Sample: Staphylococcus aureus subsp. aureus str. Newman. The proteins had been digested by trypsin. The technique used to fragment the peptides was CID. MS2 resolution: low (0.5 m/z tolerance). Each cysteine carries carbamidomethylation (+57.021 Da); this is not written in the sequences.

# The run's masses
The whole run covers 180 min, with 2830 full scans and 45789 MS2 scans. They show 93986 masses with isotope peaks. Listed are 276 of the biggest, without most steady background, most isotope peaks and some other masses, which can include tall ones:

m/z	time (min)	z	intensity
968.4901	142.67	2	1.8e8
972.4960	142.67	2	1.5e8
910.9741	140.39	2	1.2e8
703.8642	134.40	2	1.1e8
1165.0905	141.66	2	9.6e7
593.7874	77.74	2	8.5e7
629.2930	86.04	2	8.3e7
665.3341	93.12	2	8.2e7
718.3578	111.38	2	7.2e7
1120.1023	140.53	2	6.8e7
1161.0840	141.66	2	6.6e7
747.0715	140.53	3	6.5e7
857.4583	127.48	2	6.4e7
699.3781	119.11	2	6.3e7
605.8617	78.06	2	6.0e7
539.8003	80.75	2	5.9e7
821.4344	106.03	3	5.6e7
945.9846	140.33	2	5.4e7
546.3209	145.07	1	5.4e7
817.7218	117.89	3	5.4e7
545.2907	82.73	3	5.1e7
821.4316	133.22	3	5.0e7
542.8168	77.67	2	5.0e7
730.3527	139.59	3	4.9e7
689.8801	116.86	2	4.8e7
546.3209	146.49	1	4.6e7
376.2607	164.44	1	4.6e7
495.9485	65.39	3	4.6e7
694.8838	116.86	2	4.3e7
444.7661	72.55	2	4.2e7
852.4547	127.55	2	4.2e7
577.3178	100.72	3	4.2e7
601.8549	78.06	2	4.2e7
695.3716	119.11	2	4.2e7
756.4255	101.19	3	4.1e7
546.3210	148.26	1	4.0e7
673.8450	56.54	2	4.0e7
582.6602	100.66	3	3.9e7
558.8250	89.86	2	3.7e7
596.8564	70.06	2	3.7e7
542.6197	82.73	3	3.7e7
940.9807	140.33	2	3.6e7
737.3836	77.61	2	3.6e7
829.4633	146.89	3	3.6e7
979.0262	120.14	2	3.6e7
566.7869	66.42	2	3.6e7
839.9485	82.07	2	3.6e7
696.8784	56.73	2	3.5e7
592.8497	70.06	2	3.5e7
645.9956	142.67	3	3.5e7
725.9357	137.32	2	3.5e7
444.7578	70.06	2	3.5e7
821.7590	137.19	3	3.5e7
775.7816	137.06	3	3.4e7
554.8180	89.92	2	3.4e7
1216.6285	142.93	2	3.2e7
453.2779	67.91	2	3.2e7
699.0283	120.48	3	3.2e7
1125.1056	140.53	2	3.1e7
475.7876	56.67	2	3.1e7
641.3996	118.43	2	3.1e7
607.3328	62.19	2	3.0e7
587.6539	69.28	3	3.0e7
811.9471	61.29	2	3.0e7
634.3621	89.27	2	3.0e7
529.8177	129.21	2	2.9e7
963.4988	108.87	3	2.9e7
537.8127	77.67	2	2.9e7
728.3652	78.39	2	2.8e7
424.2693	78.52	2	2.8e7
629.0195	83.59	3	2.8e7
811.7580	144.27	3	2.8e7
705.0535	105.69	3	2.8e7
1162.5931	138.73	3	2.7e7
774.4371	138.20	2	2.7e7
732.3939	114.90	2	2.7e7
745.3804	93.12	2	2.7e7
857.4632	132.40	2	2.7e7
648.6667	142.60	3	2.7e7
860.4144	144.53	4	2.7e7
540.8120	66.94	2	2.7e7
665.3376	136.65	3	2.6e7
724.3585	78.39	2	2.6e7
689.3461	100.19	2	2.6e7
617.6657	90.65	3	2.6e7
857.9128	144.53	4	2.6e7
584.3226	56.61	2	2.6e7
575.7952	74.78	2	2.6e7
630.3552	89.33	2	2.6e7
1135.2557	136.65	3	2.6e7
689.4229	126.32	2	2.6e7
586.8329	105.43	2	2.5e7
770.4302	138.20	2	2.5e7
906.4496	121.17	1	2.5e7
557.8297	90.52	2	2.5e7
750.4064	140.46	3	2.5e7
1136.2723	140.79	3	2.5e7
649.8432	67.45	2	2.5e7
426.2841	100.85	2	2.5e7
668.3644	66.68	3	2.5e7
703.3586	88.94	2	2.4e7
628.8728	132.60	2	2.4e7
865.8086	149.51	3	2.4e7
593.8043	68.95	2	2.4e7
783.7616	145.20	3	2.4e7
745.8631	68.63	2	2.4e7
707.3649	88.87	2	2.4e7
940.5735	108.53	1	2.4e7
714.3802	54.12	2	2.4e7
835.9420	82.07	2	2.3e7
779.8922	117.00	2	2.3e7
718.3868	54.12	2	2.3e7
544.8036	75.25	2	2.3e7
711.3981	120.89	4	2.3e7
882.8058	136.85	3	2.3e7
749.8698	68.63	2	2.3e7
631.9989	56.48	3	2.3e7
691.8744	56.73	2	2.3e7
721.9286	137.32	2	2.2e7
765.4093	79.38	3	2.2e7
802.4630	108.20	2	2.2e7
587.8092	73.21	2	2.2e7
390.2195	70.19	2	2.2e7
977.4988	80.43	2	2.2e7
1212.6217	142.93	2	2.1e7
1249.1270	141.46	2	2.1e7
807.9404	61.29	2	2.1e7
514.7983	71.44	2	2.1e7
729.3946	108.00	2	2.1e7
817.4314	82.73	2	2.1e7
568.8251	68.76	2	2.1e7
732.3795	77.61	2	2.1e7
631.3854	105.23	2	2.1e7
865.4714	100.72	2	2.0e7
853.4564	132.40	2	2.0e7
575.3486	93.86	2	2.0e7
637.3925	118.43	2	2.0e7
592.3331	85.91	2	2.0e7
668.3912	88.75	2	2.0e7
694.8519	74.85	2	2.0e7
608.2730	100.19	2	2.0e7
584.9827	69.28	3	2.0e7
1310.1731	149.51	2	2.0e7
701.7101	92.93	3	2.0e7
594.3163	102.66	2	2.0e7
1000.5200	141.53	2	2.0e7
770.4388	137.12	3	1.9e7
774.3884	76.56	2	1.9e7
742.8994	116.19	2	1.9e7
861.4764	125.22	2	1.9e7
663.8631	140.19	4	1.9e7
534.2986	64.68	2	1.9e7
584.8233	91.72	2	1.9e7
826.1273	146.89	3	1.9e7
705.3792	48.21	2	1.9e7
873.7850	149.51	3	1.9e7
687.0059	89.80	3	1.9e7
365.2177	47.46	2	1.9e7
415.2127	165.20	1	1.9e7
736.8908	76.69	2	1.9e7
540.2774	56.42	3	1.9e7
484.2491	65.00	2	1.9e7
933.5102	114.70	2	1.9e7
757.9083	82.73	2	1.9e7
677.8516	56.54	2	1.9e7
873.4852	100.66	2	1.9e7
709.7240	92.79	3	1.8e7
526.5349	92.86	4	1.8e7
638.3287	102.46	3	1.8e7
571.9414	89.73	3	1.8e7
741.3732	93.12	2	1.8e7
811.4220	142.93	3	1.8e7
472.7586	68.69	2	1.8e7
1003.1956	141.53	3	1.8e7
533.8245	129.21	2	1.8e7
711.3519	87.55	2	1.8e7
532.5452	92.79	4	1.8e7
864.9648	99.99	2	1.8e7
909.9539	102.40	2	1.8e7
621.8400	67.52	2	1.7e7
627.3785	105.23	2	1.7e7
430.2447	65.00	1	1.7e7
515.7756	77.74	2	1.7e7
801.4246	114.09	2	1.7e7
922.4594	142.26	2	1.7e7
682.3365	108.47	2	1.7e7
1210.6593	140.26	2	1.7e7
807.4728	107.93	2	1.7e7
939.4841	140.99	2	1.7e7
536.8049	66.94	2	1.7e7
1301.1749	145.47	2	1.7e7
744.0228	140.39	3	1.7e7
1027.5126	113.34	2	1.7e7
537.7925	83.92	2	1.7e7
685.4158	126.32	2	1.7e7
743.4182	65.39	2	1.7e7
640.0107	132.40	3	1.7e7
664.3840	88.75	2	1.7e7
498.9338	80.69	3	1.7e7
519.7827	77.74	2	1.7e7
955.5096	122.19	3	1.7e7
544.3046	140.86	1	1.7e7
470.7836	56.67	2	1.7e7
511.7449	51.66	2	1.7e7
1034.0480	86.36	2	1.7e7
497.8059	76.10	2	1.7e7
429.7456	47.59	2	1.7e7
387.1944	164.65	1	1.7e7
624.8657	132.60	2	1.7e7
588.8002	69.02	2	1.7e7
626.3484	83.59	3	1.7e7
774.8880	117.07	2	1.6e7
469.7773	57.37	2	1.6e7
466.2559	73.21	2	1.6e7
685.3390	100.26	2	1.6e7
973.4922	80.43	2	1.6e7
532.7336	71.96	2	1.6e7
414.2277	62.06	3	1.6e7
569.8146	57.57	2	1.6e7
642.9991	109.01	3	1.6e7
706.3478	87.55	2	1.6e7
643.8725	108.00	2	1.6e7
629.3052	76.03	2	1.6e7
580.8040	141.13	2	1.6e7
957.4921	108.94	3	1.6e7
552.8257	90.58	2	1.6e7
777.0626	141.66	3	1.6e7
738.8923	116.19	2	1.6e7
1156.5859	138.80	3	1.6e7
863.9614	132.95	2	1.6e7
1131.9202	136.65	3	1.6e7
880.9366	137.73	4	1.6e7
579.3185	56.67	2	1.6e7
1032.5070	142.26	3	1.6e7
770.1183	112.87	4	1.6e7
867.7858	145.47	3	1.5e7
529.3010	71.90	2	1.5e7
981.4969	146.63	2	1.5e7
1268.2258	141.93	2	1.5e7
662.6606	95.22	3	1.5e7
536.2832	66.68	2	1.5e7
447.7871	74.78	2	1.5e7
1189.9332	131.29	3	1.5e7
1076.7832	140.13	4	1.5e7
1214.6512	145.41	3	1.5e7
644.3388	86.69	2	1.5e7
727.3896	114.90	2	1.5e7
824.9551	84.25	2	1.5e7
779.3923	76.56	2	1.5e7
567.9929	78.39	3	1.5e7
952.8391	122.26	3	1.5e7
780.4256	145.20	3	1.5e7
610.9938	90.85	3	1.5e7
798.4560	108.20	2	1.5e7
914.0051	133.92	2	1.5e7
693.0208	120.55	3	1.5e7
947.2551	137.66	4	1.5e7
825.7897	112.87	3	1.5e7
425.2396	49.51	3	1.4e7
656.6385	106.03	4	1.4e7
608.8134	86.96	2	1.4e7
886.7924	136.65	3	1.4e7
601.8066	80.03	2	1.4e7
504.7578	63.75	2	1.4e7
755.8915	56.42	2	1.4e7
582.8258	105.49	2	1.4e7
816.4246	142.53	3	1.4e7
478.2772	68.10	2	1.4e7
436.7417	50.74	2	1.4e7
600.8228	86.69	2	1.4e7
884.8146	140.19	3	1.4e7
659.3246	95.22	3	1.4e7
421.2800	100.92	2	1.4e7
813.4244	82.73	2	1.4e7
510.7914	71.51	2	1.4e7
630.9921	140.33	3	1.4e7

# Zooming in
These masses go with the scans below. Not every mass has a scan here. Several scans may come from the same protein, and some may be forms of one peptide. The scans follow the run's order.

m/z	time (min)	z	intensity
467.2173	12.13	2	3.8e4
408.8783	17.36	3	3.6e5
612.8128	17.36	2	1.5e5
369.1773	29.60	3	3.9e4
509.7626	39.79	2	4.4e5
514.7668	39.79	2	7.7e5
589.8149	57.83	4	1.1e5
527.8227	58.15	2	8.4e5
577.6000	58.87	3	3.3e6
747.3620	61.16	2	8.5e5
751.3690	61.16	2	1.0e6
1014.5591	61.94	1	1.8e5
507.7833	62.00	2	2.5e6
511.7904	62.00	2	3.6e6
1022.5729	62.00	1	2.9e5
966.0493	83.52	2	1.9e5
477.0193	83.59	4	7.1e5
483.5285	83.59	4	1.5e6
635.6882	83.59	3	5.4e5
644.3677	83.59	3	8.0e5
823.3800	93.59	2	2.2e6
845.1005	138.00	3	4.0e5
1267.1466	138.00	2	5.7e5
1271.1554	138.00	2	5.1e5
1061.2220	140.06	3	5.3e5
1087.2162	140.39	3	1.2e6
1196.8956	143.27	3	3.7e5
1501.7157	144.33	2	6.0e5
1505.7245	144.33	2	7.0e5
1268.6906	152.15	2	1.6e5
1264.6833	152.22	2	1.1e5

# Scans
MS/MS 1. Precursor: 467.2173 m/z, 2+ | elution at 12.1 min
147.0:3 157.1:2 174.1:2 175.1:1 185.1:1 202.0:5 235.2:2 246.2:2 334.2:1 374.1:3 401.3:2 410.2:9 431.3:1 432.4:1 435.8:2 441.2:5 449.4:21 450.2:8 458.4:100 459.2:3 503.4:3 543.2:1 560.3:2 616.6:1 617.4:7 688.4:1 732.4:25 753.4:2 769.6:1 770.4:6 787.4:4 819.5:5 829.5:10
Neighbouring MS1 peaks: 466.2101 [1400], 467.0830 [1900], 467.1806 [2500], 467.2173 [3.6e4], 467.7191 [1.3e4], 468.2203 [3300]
Peak assignments:
458.4 parent-H2O++
732.4 y6+
410.2 y7++
617.4 y5+
770.4 b7-NH3+
202.0 b2+
819.5 y7+
787.4 b7+
503.4 y4+
147.0 y1+
246.2 y2+
560.3 b5+
174.1 a2+
185.1 b2-NH3+
Peptide: NSDNEQVK
P(correct): 0.99
Also possible: none found
Source protein: Uncharacterized protein (NWMN_1526, A0A0H3KGW2)

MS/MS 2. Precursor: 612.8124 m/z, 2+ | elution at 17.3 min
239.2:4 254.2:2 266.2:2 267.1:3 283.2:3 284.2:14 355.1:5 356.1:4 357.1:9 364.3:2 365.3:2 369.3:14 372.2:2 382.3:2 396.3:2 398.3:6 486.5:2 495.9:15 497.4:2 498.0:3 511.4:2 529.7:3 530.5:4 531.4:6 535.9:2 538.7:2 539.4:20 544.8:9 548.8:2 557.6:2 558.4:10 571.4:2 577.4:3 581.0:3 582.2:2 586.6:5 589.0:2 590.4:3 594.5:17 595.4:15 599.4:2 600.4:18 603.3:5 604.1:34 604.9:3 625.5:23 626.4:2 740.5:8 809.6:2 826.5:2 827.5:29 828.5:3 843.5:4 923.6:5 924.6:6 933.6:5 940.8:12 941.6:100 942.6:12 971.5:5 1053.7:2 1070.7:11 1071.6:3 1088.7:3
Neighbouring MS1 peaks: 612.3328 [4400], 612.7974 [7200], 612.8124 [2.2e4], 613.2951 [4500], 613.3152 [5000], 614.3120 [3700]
Peak assignments:
941.6 y8+
604.1 parent-H2O++
827.5 y7+
625.5 y5+
539.4 y9++
600.4 b5+
284.2 b2+
942.6 y8+ isotope
1070.7 b9+
740.5 y6+
398.3 b3+
924.6 y8-NH3+
971.5 b8+
923.6 y8-H2O+
843.5 b7+
828.5 y7+ isotope
1071.6 b9+ isotope
826.5 b7-NH3+
382.3 y3+
1053.7 b9-NH3+
511.4 y4+
626.4 y5+ isotope
Peptide: FK[Label:13C(6)15N(2)]NSDNEQVK[Label:13C(6)15N(2)]
P(correct): 0.99
Also possible: none found
Source protein: Uncharacterized protein (NWMN_1526, A0A0H3KGW2)

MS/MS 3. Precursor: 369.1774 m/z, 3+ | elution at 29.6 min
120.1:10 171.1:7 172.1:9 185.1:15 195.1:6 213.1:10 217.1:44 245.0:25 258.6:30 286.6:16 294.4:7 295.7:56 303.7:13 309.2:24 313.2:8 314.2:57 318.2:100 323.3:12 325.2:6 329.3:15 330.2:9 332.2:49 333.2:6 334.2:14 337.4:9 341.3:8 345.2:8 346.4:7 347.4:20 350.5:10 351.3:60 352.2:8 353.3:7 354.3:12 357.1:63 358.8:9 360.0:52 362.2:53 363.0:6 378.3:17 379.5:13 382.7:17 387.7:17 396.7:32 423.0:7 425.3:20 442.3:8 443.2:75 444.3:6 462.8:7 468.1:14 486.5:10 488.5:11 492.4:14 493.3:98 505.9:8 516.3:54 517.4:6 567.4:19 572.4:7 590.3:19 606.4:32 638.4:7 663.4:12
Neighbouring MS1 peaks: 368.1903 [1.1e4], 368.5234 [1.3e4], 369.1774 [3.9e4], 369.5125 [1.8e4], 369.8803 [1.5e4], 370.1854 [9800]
Peak assignments:
443.2 y3+
314.2 y2+
295.7 y4++
516.3 b4+
360.0 y5++
332.2 b5++
396.7 b6++
258.6 b4++
425.3 y3-H2O+
590.3 y4+
387.7 b6-H2O++
185.1 y1+
663.4 b5+
323.3 b5-H2O++
120.1 imm. F
313.2 b2-NH3+
572.4 y4-H2O+
462.8 y7-H2O++
444.3 y3+ isotope
517.4 b4+ isotope
Peptide: YR[Label:13C(6)15N(4)]GEFEER[Label:13C(6)15N(4)]
P(correct): 0.99
Also possible: none found
Source protein: ATP-dependent Clp protease ATP-binding subunit ClpC (clpC, Q99W78) (or a close relative)

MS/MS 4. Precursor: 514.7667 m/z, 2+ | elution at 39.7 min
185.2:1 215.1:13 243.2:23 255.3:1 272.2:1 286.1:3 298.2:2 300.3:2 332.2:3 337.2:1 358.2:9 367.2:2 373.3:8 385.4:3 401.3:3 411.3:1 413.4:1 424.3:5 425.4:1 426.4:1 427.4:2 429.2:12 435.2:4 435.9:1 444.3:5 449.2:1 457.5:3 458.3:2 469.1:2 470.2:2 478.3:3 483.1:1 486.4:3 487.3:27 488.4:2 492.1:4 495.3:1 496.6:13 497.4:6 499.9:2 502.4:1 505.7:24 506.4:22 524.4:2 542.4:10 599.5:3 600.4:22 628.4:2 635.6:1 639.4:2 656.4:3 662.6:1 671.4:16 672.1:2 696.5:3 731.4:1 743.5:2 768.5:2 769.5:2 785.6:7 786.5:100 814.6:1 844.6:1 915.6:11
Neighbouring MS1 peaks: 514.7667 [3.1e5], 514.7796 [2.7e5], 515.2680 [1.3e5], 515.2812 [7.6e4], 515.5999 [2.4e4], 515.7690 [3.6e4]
Peak assignments:
786.5 y7+
487.3 y4+
505.7 parent-H2O++
243.2 b2+
600.4 y5+
671.4 y6+
215.1 a2+
429.2 b4+
915.6 y8+
542.4 b5+
358.2 b3+
373.3 y3+
656.4 b6+
401.3 a4+
286.1 y2+
628.4 a6+
768.5 y7-H2O+
488.4 y4+ isotope
Peptide: IEDALNSTR[Label:13C(6)15N(4)]
P(correct): 0.99
Also possible: none found
Source protein: Chaperonin GroEL (groEL, A6QIM7)

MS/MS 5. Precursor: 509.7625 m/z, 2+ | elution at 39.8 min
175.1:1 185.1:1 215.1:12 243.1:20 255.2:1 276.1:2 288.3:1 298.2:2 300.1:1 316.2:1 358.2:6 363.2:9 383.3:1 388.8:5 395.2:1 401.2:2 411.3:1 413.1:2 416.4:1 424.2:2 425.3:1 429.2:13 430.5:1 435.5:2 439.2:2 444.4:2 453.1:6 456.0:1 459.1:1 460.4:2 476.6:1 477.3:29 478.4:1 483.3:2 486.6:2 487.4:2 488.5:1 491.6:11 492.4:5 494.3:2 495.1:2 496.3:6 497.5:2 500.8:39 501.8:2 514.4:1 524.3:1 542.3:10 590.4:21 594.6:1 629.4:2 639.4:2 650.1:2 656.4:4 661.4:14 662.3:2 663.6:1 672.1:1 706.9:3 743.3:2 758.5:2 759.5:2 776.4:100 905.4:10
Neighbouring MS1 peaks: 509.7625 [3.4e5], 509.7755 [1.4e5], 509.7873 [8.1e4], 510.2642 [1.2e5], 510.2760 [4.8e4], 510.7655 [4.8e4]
Relative to scan 4, the neutral mass is about 10.01 Da lighter. Recurring here: that scan's b2+, b3+, b4+, b5+ and b6+. Moved by the same mass: scan 4's y3+ to 363.2, y4+ to 477.3, y5+ to 590.4, y6+ to 661.4, y7+ to 776.4.
Peak assignments:
776.4 y7+
500.8 parent-H2O++
477.3 y4+
590.4 y5+
243.1 b2+
661.4 y6+
429.2 b4+
215.1 a2+
905.4 y8+
542.3 b5+
363.2 y3+
358.2 b3+
453.1 y8++
388.8 y7++
656.4 b6+
759.5 y7-NH3+
662.3 y6+ isotope
478.4 y4+ isotope
Peptide: IEDALNSTR
P(correct): 0.99
Also possible: none found
Source protein: Chaperonin GroEL (groEL, A6QIM7)

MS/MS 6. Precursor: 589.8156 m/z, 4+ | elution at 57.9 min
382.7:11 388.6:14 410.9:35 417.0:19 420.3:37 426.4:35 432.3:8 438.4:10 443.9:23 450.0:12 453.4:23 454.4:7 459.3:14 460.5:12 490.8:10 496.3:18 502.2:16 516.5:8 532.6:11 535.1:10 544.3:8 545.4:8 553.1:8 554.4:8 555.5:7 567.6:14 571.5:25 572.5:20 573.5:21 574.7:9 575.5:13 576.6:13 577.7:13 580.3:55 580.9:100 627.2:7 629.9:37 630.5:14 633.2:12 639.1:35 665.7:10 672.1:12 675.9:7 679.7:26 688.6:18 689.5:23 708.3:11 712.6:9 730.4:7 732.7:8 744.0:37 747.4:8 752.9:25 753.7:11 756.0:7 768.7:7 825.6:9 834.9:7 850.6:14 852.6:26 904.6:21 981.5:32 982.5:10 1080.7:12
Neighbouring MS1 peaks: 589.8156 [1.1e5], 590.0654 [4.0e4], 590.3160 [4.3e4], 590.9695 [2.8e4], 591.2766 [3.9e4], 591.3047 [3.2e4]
Peak assignments:
744.0 b13-H2O++
629.9 b11-H2O++
426.4 b11+++
639.1 b11++
981.5 y8+
852.6 y7+
752.9 b13++
689.5 y6+
688.6 b12++
575.5 y5+
1080.7 y9+
982.5 y8+ isotope
834.9 b14++
Peptide: EK[Label:13C(6)15N(2)]K[Label:13C(6)15N(2)]PVSINHNIVEYNDGTFK[Label:13C(6)15N(2)]
P(correct): 0.60
Also possible: other - 0.40
Source protein: Fibrinogen-binding protein (fib, A6QG59), if the peptide is right

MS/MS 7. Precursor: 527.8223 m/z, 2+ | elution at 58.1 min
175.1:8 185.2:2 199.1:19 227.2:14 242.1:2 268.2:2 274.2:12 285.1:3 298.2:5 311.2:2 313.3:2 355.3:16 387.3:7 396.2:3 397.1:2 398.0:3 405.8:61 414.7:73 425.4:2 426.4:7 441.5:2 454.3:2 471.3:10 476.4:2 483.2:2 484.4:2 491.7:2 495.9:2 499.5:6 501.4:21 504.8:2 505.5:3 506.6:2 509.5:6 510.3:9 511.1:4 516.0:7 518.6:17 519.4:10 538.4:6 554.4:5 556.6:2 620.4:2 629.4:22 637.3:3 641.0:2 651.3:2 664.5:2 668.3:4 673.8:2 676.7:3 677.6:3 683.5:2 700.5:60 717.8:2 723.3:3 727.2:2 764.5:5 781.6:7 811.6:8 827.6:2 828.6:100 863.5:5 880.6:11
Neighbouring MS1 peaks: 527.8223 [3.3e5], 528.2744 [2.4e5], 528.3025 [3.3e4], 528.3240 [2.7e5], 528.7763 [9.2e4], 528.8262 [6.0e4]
Peak assignments:
828.6 y7+
414.7 y7++
700.5 y6+
629.4 y5+
501.4 y4+
199.1 a2+
355.3 b3+
227.2 b2+
274.2 y2+
880.6 b8+
471.3 y8++
175.1 y1+
811.6 y7-NH3+
781.6 b7+
426.4 b4+
387.3 y3+
863.5 b8-NH3+
764.5 b7-NH3+
554.4 b5+
668.3 b6+
Peptide: LIQAQNLVR
P(correct): 0.50
Also possible: LIQAQNIVR - 0.50
Source protein: Fibrinogen-binding protein (fib, A6QG59)

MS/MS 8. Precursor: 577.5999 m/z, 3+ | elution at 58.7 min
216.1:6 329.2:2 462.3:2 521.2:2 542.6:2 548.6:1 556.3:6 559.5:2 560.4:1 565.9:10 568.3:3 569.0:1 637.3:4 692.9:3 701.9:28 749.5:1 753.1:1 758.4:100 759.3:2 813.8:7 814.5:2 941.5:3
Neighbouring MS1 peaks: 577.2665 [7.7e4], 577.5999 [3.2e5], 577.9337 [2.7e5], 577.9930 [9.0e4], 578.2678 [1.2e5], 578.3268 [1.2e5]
Peak assignments:
758.4 y12++
701.9 y11++
216.1 b2+
637.3 y10++
692.9 y11-H2O++
Peptide: SQIEETESDFDR[Label:13C(6)15N(4)]EK[Label:13C(6)15N(2)]
P(correct): 0.60
Also possible: other - 0.40
Source protein: Chaperonin GroEL (groEL, A6QIM7), if the peptide is right

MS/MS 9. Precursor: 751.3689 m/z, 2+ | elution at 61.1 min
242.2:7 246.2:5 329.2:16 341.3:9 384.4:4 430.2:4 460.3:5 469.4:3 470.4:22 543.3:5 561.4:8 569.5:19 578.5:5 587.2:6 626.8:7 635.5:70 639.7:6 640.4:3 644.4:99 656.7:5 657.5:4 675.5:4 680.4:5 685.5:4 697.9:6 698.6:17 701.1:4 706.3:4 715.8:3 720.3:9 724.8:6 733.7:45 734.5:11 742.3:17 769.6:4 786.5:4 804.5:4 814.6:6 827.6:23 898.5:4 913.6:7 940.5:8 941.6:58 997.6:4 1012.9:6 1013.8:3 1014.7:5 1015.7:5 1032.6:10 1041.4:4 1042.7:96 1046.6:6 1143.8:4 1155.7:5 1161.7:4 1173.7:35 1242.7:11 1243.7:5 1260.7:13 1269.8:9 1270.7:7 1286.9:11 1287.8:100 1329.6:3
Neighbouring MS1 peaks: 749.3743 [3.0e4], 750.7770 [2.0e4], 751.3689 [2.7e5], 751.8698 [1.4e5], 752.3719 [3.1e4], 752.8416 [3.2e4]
Peak assignments:
1287.8 y11+
644.4 y11++
1042.7 y9+
635.5 y11-H2O++
941.6 y8+
1173.7 y10+
827.6 y7+
470.4 y4+
569.5 y5+
698.6 y6+
742.3 parent-H2O++
329.2 b3+
1260.7 b11+
1242.7 b11-H2O+
1032.6 b9+
341.3 y3+
561.4 b5+
242.2 y2+
1015.7 b9-NH3+
1155.7 y10-H2O+
543.3 b5-H2O+
1014.7 b9-H2O+
460.3 b4+
1161.7 b10+
701.1 y12++
675.5 b6+
804.5 b7+
786.5 b7-H2O+
1143.8 b10-H2O+
Peptide: TINMTNEEVEVSK[Label:13C(6)15N(2)]
P(correct): 0.99
Also possible: none found
Source protein: Haloacid dehalogenase-like hydrolase (NWMN_1243, A0A0H3K7X2)

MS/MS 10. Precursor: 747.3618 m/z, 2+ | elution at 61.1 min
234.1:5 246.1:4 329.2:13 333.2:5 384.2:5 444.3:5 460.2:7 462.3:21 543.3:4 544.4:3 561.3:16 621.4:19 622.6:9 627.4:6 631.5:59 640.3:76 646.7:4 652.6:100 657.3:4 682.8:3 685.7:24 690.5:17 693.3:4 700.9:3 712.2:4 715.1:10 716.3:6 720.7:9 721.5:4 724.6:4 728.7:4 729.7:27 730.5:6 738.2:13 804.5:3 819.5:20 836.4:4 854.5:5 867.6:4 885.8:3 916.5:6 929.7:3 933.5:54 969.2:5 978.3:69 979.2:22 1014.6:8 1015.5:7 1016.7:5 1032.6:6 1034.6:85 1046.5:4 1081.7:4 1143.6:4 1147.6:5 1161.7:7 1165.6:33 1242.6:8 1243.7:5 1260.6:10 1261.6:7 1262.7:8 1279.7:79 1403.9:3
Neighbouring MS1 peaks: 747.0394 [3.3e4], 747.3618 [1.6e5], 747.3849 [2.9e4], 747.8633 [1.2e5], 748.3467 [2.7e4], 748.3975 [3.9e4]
Against scan 9, this peptide measures about 8.01 Da lighter. The peaks in common include that scan's b3+, b4+, b7+, b9+, b10+ and b11+. Shifted by that mass: scan 9's y2+ to 234.1, y3+ to 333.2, y4+ to 462.3, y6+ to 690.5, y7+ to 819.5.
Peak assignments:
1034.6 y9+
1279.7 y11+
640.3 y11++
631.5 y11-H2O++
933.5 y8+
1165.6 y10+
462.3 y4+
819.5 y7+
690.5 y6+
561.3 b5+ or y5+
329.2 b3+
738.2 parent-H2O++
1260.6 b11+
1242.6 b11-H2O+
1014.6 b9-H2O+
1262.7 y11-NH3+
460.2 b4+
1161.7 b10+
1032.6 b9+
234.1 y2+
333.2 y3+
1147.6 y10-H2O+
444.3 y4-H2O+
657.3 b6-H2O+
1143.6 b10-H2O+
804.5 b7+
Peptide: TINMTNEEVEVSK
P(correct): 0.99
Also possible: none found
Source protein: Haloacid dehalogenase-like hydrolase (NWMN_1243, A0A0H3K7X2)

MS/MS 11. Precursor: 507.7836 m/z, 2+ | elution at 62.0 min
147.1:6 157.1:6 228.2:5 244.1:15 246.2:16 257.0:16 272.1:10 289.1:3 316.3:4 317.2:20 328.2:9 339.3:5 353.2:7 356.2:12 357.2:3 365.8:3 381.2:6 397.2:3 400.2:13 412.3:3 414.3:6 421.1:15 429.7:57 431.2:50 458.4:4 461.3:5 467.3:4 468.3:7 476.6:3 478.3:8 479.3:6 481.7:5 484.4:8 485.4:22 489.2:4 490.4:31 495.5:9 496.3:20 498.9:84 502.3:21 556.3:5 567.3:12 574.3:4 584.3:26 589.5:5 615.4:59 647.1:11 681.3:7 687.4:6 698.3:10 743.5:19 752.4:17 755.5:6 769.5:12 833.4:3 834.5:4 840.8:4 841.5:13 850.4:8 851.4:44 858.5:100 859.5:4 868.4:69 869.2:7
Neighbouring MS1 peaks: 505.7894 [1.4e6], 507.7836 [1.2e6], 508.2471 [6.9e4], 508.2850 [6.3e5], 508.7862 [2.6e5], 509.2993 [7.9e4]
Peak assignments:
858.5 y8+
498.9 parent-H2O++
868.4 b9+
615.4 y6+
429.7 y8++
431.2 y4+
851.4 b9-NH3+
584.3 b6+
502.3 y5+
496.3 b5-NH3+
317.2 y3+
743.5 y7+
752.4 b8-NH3+
246.2 y2+
244.1 a3+
841.5 y8-NH3+
400.2 b4+
567.3 b6-NH3+
769.5 b8+
272.1 b3+
698.3 b7+
850.4 b9-H2O+
681.3 b7-NH3+
157.1 b2+
147.1 y1+
414.3 y4-NH3+
556.3 a6+
228.2 y2-H2O+
859.5 y8+ isotope
Peptide: GVDQLANAVK
P(correct): 0.99
Also possible: none found
Source protein: Chaperonin GroEL (groEL, A6QIM7)

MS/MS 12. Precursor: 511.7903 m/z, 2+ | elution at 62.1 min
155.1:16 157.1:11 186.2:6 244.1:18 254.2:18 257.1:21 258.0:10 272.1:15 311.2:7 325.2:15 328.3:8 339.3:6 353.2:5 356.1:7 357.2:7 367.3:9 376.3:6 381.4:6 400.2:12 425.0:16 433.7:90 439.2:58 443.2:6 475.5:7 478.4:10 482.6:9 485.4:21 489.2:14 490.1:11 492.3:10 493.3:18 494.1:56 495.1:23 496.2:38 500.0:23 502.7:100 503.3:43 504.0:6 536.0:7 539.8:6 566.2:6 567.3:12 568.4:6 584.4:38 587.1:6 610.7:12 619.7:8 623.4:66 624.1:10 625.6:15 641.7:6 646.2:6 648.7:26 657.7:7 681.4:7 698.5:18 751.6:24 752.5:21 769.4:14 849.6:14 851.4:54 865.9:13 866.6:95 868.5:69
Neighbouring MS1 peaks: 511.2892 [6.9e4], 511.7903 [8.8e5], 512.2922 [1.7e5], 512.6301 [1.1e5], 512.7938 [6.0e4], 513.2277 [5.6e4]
Against scan 11, the neutral mass is about 8.01 Da heavier. The peaks in common include scan 11's b2+, b3+, b4+, b6+, b7+, b8+ and b9+. Shifted by that mass: scan 11's y1+ to 155.1, y2+ to 254.2, y3+ to 325.2, y4+ to 439.2, y6+ to 623.4.
Peak assignments:
502.7 parent-H2O++
866.6 y8+
433.7 y8++
868.5 b9+
623.4 y6+
439.2 y4+
584.4 b6+
751.6 y7+
493.3 y5-NH3+
254.2 y2+
698.5 b7+
155.1 y1+
325.2 y3+
272.1 b3+
769.4 b8+
400.2 b4+
567.3 b6-NH3+
157.1 b2+
681.4 b7-NH3+
376.3 y7++
568.4 b6-NH3+ isotope
Peptide: GVDQLANAVK[Label:13C(6)15N(2)]
P(correct): 0.99
Also possible: none found
Source protein: Chaperonin GroEL (groEL, A6QIM7)

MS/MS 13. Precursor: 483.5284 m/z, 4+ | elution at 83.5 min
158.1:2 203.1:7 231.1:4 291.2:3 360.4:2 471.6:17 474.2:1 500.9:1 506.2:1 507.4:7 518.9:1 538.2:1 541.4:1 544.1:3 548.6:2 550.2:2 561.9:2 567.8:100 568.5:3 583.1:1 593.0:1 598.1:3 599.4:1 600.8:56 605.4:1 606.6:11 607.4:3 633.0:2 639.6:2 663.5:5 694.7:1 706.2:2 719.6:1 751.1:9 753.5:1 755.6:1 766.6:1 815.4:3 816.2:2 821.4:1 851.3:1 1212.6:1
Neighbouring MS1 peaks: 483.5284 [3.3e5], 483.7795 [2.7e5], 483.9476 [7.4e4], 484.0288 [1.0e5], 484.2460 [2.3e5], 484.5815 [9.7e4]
Peak assignments:
567.8 y14+++
600.8 y15+++
606.6 y5+ or b10++
751.1 y12++
203.1 a2+
507.4 y4+
663.5 b11++
231.1 b2+
291.2 y2+
550.2 b9++
360.4 y6++
1212.6 b10+
Peptide: MVAELER[Label:13C(6)15N(4)]PYILVTDK[Label:13C(6)15N(2)]K[Label:13C(6)15N(2)]
P(correct): 0.99
Also possible: none found
Source protein: Chaperonin GroEL (groEL, A6QIM7)

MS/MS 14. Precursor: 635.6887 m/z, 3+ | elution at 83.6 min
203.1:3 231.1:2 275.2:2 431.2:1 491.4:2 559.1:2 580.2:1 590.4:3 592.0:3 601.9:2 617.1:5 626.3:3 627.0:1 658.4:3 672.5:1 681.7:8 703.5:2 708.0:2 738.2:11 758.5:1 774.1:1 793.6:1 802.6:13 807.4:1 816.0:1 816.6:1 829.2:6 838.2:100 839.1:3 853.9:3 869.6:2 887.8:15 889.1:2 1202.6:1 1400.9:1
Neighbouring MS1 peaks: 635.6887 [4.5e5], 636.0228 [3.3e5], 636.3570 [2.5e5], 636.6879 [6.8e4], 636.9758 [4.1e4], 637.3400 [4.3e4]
Peak assignments:
838.2 y14++
887.8 y15++
802.6 y13++
738.2 y12++
681.7 y11++
617.1 y10++
658.4 b11++
590.4 y5+
203.1 a2+
703.5 y6+
275.2 y2+
231.1 b2+
708.0 b12++
601.9 b10++
491.4 y4+
431.2 b4+
Peptide: MVAELERPYILVTDKK
P(correct): 0.99
Also possible: none found
Source protein: Chaperonin GroEL (groEL, A6QIM7)

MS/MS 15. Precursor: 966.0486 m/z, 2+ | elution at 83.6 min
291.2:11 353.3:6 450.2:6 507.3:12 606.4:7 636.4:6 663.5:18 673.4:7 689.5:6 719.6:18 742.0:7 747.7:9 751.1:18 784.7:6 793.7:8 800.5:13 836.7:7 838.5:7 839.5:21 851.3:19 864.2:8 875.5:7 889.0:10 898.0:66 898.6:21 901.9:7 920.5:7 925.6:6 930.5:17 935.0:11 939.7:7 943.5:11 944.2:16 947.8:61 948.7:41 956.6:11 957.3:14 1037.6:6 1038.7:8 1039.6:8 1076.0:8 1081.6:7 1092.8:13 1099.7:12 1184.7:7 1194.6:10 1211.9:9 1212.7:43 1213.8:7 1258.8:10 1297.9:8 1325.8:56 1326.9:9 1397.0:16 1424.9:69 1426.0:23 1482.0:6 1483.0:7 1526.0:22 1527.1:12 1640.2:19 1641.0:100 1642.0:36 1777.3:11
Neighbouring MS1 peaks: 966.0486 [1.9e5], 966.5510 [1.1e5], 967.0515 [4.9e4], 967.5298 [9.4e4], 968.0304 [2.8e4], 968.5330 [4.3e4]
Same neutral mass as scan 13, at another charge and at about the same time. The peaks in common include scan 13's b10+, b11++, y2+, y4+ and y12++.
Peak assignments:
1641.0 b14+
1424.9 b12+
1325.8 b11+
1212.7 b10+
1642.0 b14+ isotope
1426.0 b12+ isotope
1526.0 b13+
839.5 b7+
851.3 y14++
719.6 y6+
663.5 b11++
751.1 y12++
1397.0 a12+
957.3 parent-H2O++
1092.8 y9+
1099.7 b9+
1527.1 b13+ isotope
507.3 y4+
1777.3 b15+
291.2 y2+
1194.6 b10-H2O+
889.0 b15++
1258.8 y10+
1326.9 b11+ isotope
1297.9 a11+
1081.6 b9-H2O+
673.4 b6+
742.0 y12-H2O++
1213.8 b10+ isotope
1184.7 a10+
606.4 y5+
1483.0 y12-H2O+
Peptide: MVAELER[Label:13C(6)15N(4)]PYILVTDK[Label:13C(6)15N(2)]K[Label:13C(6)15N(2)]
P(correct): 0.99
Also possible: none found
Source protein: Chaperonin GroEL (groEL, A6QIM7)

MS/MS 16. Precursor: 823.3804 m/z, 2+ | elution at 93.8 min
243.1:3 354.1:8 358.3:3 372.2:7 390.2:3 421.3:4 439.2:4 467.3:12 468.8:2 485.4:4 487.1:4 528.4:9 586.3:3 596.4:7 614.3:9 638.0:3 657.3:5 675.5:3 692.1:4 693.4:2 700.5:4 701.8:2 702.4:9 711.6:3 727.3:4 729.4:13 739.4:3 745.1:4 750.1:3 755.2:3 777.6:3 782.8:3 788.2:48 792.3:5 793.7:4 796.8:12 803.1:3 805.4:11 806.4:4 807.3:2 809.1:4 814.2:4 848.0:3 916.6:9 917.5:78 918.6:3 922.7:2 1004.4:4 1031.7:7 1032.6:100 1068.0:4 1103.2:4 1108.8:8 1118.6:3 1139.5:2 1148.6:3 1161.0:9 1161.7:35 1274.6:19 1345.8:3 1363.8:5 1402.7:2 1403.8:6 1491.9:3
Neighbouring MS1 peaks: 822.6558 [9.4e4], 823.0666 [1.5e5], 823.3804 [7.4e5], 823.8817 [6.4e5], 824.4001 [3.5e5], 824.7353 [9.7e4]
Peak assignments:
1032.6 y9+
917.5 y8+
1161.7 y10+
1274.6 y11+
729.4 b6+
467.3 b4-H2O+
614.3 b5+
702.4 y12++
528.4 y5+
354.1 b3-H2O+
596.4 b5-H2O+
372.2 b3+
657.3 y6+
1363.8 b11+
485.4 b4+
638.0 y11++
1345.8 b11-H2O+
1118.6 b9+
711.6 b6-H2O+
586.3 a5+
1491.9 b13+
918.6 y8+ isotope
243.1 b2+
1402.7 b12-H2O+
Peptide: EIELEDPYENMGAK[Label:13C(6)15N(2)]
P(correct): 0.99
Also possible: none found
Source protein: Chaperonin GroEL (groEL, A6QIM7)

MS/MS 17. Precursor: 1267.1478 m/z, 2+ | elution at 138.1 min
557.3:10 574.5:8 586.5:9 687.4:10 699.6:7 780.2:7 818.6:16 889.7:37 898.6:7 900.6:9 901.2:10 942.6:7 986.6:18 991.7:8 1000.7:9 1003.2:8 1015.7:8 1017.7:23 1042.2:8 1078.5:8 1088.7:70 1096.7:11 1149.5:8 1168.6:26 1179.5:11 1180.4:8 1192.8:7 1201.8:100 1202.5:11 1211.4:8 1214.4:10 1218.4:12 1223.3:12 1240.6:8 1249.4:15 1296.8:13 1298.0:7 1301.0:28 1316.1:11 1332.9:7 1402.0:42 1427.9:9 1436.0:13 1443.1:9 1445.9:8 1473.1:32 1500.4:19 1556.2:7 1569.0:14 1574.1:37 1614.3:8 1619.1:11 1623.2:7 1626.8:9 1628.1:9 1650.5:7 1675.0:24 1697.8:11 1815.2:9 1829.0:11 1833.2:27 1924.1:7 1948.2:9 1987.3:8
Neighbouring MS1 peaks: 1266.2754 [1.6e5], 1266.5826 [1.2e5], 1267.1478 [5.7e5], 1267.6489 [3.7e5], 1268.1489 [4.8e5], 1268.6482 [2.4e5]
Peak assignments:
1201.8 y11+
1088.7 y10+
1402.0 y13+
1574.1 y15+
889.7 y8+
1473.1 y14+
1301.0 y12+
1833.2 y18+
1675.0 y16+
1017.7 y9+
818.6 y7+
1427.9 b15-H2O+
1948.2 y19+
1815.2 y18-H2O+
1000.7 y9-NH3+
586.5 b6+
1987.3 y20-H2O+
1003.2 y20++
574.5 y5+
1445.9 b15+
1556.2 y15-H2O+
1332.9 b14+
942.6 b10-H2O+
Peptide: TNEIAGDGTTTATVLAQAMIQEGLK
P(correct): 0.99
Also possible: none found
Source protein: Chaperonin GroEL (groEL, A6QIM7)

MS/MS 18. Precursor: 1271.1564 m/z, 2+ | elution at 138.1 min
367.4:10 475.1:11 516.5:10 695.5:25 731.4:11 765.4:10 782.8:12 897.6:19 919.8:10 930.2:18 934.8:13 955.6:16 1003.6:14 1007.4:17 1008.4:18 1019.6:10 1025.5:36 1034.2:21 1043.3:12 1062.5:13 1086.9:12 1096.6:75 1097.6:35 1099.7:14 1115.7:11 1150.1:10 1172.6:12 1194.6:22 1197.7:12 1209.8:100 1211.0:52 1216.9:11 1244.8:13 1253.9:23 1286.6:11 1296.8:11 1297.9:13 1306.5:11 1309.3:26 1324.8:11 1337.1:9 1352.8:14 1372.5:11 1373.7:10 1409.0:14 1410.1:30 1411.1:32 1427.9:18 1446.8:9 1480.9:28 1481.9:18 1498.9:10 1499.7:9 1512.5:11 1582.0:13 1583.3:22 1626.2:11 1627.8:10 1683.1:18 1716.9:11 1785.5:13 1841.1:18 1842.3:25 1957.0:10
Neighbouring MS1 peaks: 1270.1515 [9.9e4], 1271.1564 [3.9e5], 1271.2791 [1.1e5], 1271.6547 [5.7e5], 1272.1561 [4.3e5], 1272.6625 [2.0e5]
Relative to scan 17, this peptide measures about 8.02 Da heavier. Moved by the same mass: scan 17's y8+ to 897.6, y9+ to 1025.5, y10+ to 1096.6, y11+ to 1209.8, y13+ to 1410.1.
Peak assignments:
1209.8 y11+
1096.6 y10+
1211.0 y11+ isotope
1025.5 y9+
1097.6 y10+ isotope
1411.1 y13+ isotope
1410.1 y13+
1480.9 y14+
695.5 y6+
897.6 y8+
1481.9 y14+ isotope
1683.1 y16+
1841.1 y18+
1427.9 b15-H2O+
1582.0 y15+
1115.7 b12-NH3+
1498.9 b16-H2O+
1627.8 b17-NH3+
1499.7 b16-H2O+ isotope
Peptide: TNEIAGDGTTTATVLAQAMIQEGLK[Label:13C(6)15N(2)]
P(correct): 0.90
Also possible: none found
Source protein: Chaperonin GroEL (groEL, A6QIM7)

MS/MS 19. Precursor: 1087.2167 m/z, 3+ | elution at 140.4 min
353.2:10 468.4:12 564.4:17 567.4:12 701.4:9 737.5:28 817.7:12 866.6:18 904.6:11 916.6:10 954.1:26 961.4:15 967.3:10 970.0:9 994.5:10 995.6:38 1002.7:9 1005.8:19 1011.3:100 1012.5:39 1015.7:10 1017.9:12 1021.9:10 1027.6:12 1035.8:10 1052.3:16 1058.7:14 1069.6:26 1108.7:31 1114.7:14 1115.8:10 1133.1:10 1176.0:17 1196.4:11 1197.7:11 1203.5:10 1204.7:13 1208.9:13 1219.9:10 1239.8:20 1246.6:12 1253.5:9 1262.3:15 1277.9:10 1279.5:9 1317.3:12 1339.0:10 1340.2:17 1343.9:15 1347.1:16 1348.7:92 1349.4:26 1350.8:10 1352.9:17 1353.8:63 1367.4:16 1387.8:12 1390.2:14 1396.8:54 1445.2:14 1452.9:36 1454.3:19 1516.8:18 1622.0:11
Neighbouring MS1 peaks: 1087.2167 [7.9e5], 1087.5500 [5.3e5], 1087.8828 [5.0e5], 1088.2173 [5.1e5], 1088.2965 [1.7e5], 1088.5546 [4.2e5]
Peak assignments:
1011.3 b19++
1348.7 y25++
1353.8 y12+
1396.8 b26++
995.6 y9+
1452.9 y13+
1108.7 y10+
737.5 y7+
954.1 b18++
1239.8 y11+
1454.3 b27++
866.6 y8+
564.4 b5+
1347.1 b25++
1262.3 b23++
468.4 y4+
567.4 y5+
817.7 b8+
1387.8 b26-H2O++
1027.6 y18++
1197.7 b22++
904.6 b17++
1133.1 b21++
353.2 y3+
1277.9 b13+
1350.8 a14+
Peptide: LK[Label:13C(6)15N(2)]NAEPGVGFNAATNEWVNMLEEGIVDPTK[Label:13C(6)15N(2)]
P(correct): 0.99
Also possible: none found
Source protein: Chaperonin GroEL (groEL, A6QIM7)

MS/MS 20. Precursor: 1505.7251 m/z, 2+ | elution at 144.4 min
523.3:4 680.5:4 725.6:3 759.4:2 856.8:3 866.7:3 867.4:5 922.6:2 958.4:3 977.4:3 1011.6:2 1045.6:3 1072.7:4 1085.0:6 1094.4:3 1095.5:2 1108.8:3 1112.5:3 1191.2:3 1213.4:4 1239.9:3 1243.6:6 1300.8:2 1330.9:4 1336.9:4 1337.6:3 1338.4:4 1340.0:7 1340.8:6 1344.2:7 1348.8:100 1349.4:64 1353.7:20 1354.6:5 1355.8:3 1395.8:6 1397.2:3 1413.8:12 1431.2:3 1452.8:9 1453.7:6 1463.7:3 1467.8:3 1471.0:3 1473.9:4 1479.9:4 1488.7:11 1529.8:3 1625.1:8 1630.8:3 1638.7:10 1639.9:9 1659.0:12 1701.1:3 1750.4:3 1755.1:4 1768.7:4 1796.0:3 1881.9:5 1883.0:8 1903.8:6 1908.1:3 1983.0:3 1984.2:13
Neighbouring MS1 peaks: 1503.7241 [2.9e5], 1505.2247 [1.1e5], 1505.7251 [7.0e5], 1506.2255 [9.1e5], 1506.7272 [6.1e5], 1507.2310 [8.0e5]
Relative to scan 19, the neutral mass is about 249.19 Da lighter. Shared peaks include scan 19's y12+, y13+ and y25++.
Peak assignments:
1348.8 y25++
1353.7 y12+
1638.7 y14+
1452.8 y13+
1453.7 y13+ isotope
1243.6 b13+
1881.9 y16+
680.5 y6+
977.4 y9-H2O+
1983.0 y17+
1112.5 b12-NH3+
1011.6 b11-NH3+
Peptide: NAEPGVGFNAATNEWVNMLEEGIVDPTK[Label:13C(6)15N(2)]
P(correct): 0.90
Also possible: none found
Source protein: Chaperonin GroEL (groEL, A6QIM7)

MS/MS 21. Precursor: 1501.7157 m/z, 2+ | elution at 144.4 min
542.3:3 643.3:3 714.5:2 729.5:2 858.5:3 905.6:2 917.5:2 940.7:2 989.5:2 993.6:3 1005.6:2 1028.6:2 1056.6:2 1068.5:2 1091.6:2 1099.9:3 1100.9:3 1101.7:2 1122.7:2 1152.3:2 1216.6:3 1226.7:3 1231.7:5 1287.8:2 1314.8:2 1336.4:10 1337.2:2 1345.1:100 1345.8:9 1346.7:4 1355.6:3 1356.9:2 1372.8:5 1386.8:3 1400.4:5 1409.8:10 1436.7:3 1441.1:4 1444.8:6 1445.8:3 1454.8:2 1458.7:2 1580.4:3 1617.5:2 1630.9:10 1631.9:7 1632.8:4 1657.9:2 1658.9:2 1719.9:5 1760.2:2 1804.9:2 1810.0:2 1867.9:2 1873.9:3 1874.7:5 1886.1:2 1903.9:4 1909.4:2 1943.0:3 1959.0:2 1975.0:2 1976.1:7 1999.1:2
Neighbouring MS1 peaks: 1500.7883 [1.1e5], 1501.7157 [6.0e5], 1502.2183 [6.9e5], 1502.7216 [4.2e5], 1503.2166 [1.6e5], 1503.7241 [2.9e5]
Against scan 20, this peptide measures about 8.02 Da lighter. Shifted by that mass: that scan's y12+ to 1345.8, y13+ to 1444.8, y14+ to 1630.9, y16+ to 1873.9, y17+ to 1975.0.
Peak assignments:
1345.1 y25++
1630.9 y14+
1345.8 y12+
1631.9 y14+ isotope
1444.8 y13+
1231.7 y11+
1372.8 b14+
1346.7 y12+ isotope
1873.9 y16+
1445.8 y13+ isotope
1355.6 b14-NH3+
542.3 y5-NH3+
1028.6 b11+
729.5 y7+
1975.0 y17+
1657.9 b16+
1658.9 b16+ isotope
Peptide: NAEPGVGFNAATNEWVNMLEEGIVDPTK
P(correct): 0.90
Also possible: none found
Source protein: Chaperonin GroEL (groEL, A6QIM7)

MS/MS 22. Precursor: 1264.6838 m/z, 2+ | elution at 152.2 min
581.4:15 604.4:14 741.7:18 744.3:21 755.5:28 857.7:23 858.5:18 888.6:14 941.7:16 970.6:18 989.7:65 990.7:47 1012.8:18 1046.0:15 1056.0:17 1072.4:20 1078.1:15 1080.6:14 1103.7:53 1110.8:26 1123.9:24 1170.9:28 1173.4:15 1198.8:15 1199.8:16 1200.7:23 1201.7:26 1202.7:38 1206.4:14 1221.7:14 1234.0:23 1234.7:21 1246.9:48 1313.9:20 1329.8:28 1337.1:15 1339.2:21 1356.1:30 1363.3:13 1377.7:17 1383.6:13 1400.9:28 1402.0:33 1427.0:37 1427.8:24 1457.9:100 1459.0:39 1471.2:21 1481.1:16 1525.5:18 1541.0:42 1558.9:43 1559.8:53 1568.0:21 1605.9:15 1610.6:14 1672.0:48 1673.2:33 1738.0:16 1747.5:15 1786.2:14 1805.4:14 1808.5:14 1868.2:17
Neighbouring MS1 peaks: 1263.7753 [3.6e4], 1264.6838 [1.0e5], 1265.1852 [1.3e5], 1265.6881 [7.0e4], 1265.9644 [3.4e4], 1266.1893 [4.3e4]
Peak assignments:
1457.9 y14+
989.7 y9+
1672.0 y16+
990.7 y9+ isotope
1558.9 y15+
1459.0 y14+ isotope
1427.0 b14+
1400.9 y13+
1329.8 y12+
755.5 y7-H2O+
1110.8 b11-H2O+
1201.7 y11+
1427.8 b14+ isotope
857.7 b8+
744.3 b7+
970.6 b9+
1199.8 b12+
1738.0 b17-H2O+
888.6 y8+
Peptide: AMLEDLAILTGAQVITDDLGLDLK
P(correct): 0.90
Also possible: none found
Source protein: Chaperonin GroEL (groEL, A6QIM7)

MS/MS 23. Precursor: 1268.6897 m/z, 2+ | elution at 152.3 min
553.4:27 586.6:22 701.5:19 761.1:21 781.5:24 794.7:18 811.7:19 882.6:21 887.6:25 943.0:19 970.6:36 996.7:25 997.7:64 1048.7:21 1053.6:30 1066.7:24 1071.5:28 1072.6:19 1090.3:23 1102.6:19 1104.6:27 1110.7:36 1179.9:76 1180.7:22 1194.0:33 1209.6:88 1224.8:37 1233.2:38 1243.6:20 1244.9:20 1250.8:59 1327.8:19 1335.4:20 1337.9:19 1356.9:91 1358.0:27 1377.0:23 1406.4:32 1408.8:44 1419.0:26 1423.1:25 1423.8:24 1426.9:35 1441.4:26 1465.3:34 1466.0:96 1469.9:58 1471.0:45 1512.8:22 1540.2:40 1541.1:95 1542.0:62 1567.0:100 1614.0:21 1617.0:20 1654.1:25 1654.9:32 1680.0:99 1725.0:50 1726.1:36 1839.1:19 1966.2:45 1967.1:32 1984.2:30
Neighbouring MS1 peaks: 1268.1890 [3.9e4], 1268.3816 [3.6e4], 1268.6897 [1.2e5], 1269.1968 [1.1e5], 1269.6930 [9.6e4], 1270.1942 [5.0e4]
Relative to scan 22, the neutral mass is about 8.01 Da heavier. The peaks in common include scan 22's b9+ and b14+. Shifted by that mass: that scan's y9+ to 997.7, y11+ to 1209.6, y12+ to 1337.9, y13+ to 1408.8, y14+ to 1466.0.
Peak assignments:
1567.0 y15+
1680.0 y16+
1466.0 y14+
1209.6 y11+
997.7 y9+
1966.2 b19-H2O+
1408.8 y13+
1233.2 y23++
1110.7 y10+
970.6 b9+
1426.9 b14+
1967.1 b19-H2O+ isotope
1984.2 b19+
1053.6 b10-H2O+
1071.5 b10+
553.4 y5+
781.5 y7+
1072.6 b10+ isotope
1337.9 y12+
1327.8 b13+
Peptide: AMLEDLAILTGAQVITDDLGLDLK[Label:13C(6)15N(2)]
P(correct): 0.90
Also possible: none found
Source protein: Chaperonin GroEL (groEL, A6QIM7)

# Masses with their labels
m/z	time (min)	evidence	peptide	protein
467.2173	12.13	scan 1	NSDNEQVK	Uncharacterized protein (A0A0H3KGW2)
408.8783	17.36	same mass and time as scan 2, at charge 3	FK[Label:13C(6)15N(2)]NSDNEQVK[Label:13C(6)15N(2)]	Uncharacterized protein (A0A0H3KGW2)
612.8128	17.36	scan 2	FK[Label:13C(6)15N(2)]NSDNEQVK[Label:13C(6)15N(2)]	Uncharacterized protein (A0A0H3KGW2)
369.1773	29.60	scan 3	YR[Label:13C(6)15N(4)]GEFEER[Label:13C(6)15N(4)]	clpC (or a close relative)
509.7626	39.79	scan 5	IEDALNSTR	groEL
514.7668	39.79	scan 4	IEDALNSTR[Label:13C(6)15N(4)]	groEL
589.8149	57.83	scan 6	EK[Label:13C(6)15N(2)]K[Label:13C(6)15N(2)]PVSINHNIVEYNDGTFK[Label:13C(6)15N(2)] (uncertain)	fib, if the peptide is right
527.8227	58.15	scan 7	LIQAQNLVR (I or L uncertain)	fib
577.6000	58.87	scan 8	SQIEETESDFDR[Label:13C(6)15N(4)]EK[Label:13C(6)15N(2)] (uncertain)	groEL, if the peptide is right
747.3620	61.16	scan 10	TINMTNEEVEVSK	Haloacid dehalogenase-like hydrolase (A0A0H3K7X2)
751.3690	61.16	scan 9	TINMTNEEVEVSK[Label:13C(6)15N(2)]	Haloacid dehalogenase-like hydrolase (A0A0H3K7X2)
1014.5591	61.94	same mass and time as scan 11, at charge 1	GVDQLANAVK	groEL
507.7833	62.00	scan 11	GVDQLANAVK	groEL
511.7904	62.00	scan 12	GVDQLANAVK[Label:13C(6)15N(2)]	groEL
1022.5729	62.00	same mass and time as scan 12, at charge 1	GVDQLANAVK[Label:13C(6)15N(2)]	groEL
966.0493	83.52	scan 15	MVAELER[Label:13C(6)15N(4)]PYILVTDK[Label:13C(6)15N(2)]K[Label:13C(6)15N(2)]	groEL
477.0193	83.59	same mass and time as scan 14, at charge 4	MVAELERPYILVTDKK	groEL
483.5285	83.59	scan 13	MVAELER[Label:13C(6)15N(4)]PYILVTDK[Label:13C(6)15N(2)]K[Label:13C(6)15N(2)]	groEL
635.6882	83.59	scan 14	MVAELERPYILVTDKK	groEL
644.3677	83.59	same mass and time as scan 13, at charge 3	MVAELER[Label:13C(6)15N(4)]PYILVTDK[Label:13C(6)15N(2)]K[Label:13C(6)15N(2)]	groEL
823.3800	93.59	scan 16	EIELEDPYENMGAK[Label:13C(6)15N(2)]	groEL
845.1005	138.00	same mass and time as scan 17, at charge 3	TNEIAGDGTTTATVLAQAMIQEGLK	groEL
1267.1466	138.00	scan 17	TNEIAGDGTTTATVLAQAMIQEGLK	groEL
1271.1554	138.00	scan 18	TNEIAGDGTTTATVLAQAMIQEGLK[Label:13C(6)15N(2)]	groEL
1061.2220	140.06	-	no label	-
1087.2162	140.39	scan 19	LK[Label:13C(6)15N(2)]NAEPGVGFNAATNEWVNMLEEGIVDPTK[Label:13C(6)15N(2)]	groEL
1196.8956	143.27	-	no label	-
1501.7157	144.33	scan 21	NAEPGVGFNAATNEWVNMLEEGIVDPTK	groEL
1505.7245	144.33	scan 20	NAEPGVGFNAATNEWVNMLEEGIVDPTK[Label:13C(6)15N(2)]	groEL
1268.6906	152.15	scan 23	AMLEDLAILTGAQVITDDLGLDLK[Label:13C(6)15N(2)]	groEL
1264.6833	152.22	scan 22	AMLEDLAILTGAQVITDDLGLDLK	groEL

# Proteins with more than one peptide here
- Scans 1 and 2: 2 peptides of Uncharacterized protein (NWMN_1526, A0A0H3KGW2). These scans cover residues 14-23 of its 48 residues.
- Scans 4, 5, 11, 12, 13, 14, 15, 16, 17, 18, 19, 20, 21, 22 and 23: 8 peptides of Chaperonin GroEL (groEL, A6QIM7). These scans cover residues 18-27, 58-71, 80-104, 209-224, 285-308, 394-402 and 466-495 of its 538 residues. Scan 8 may belong here too.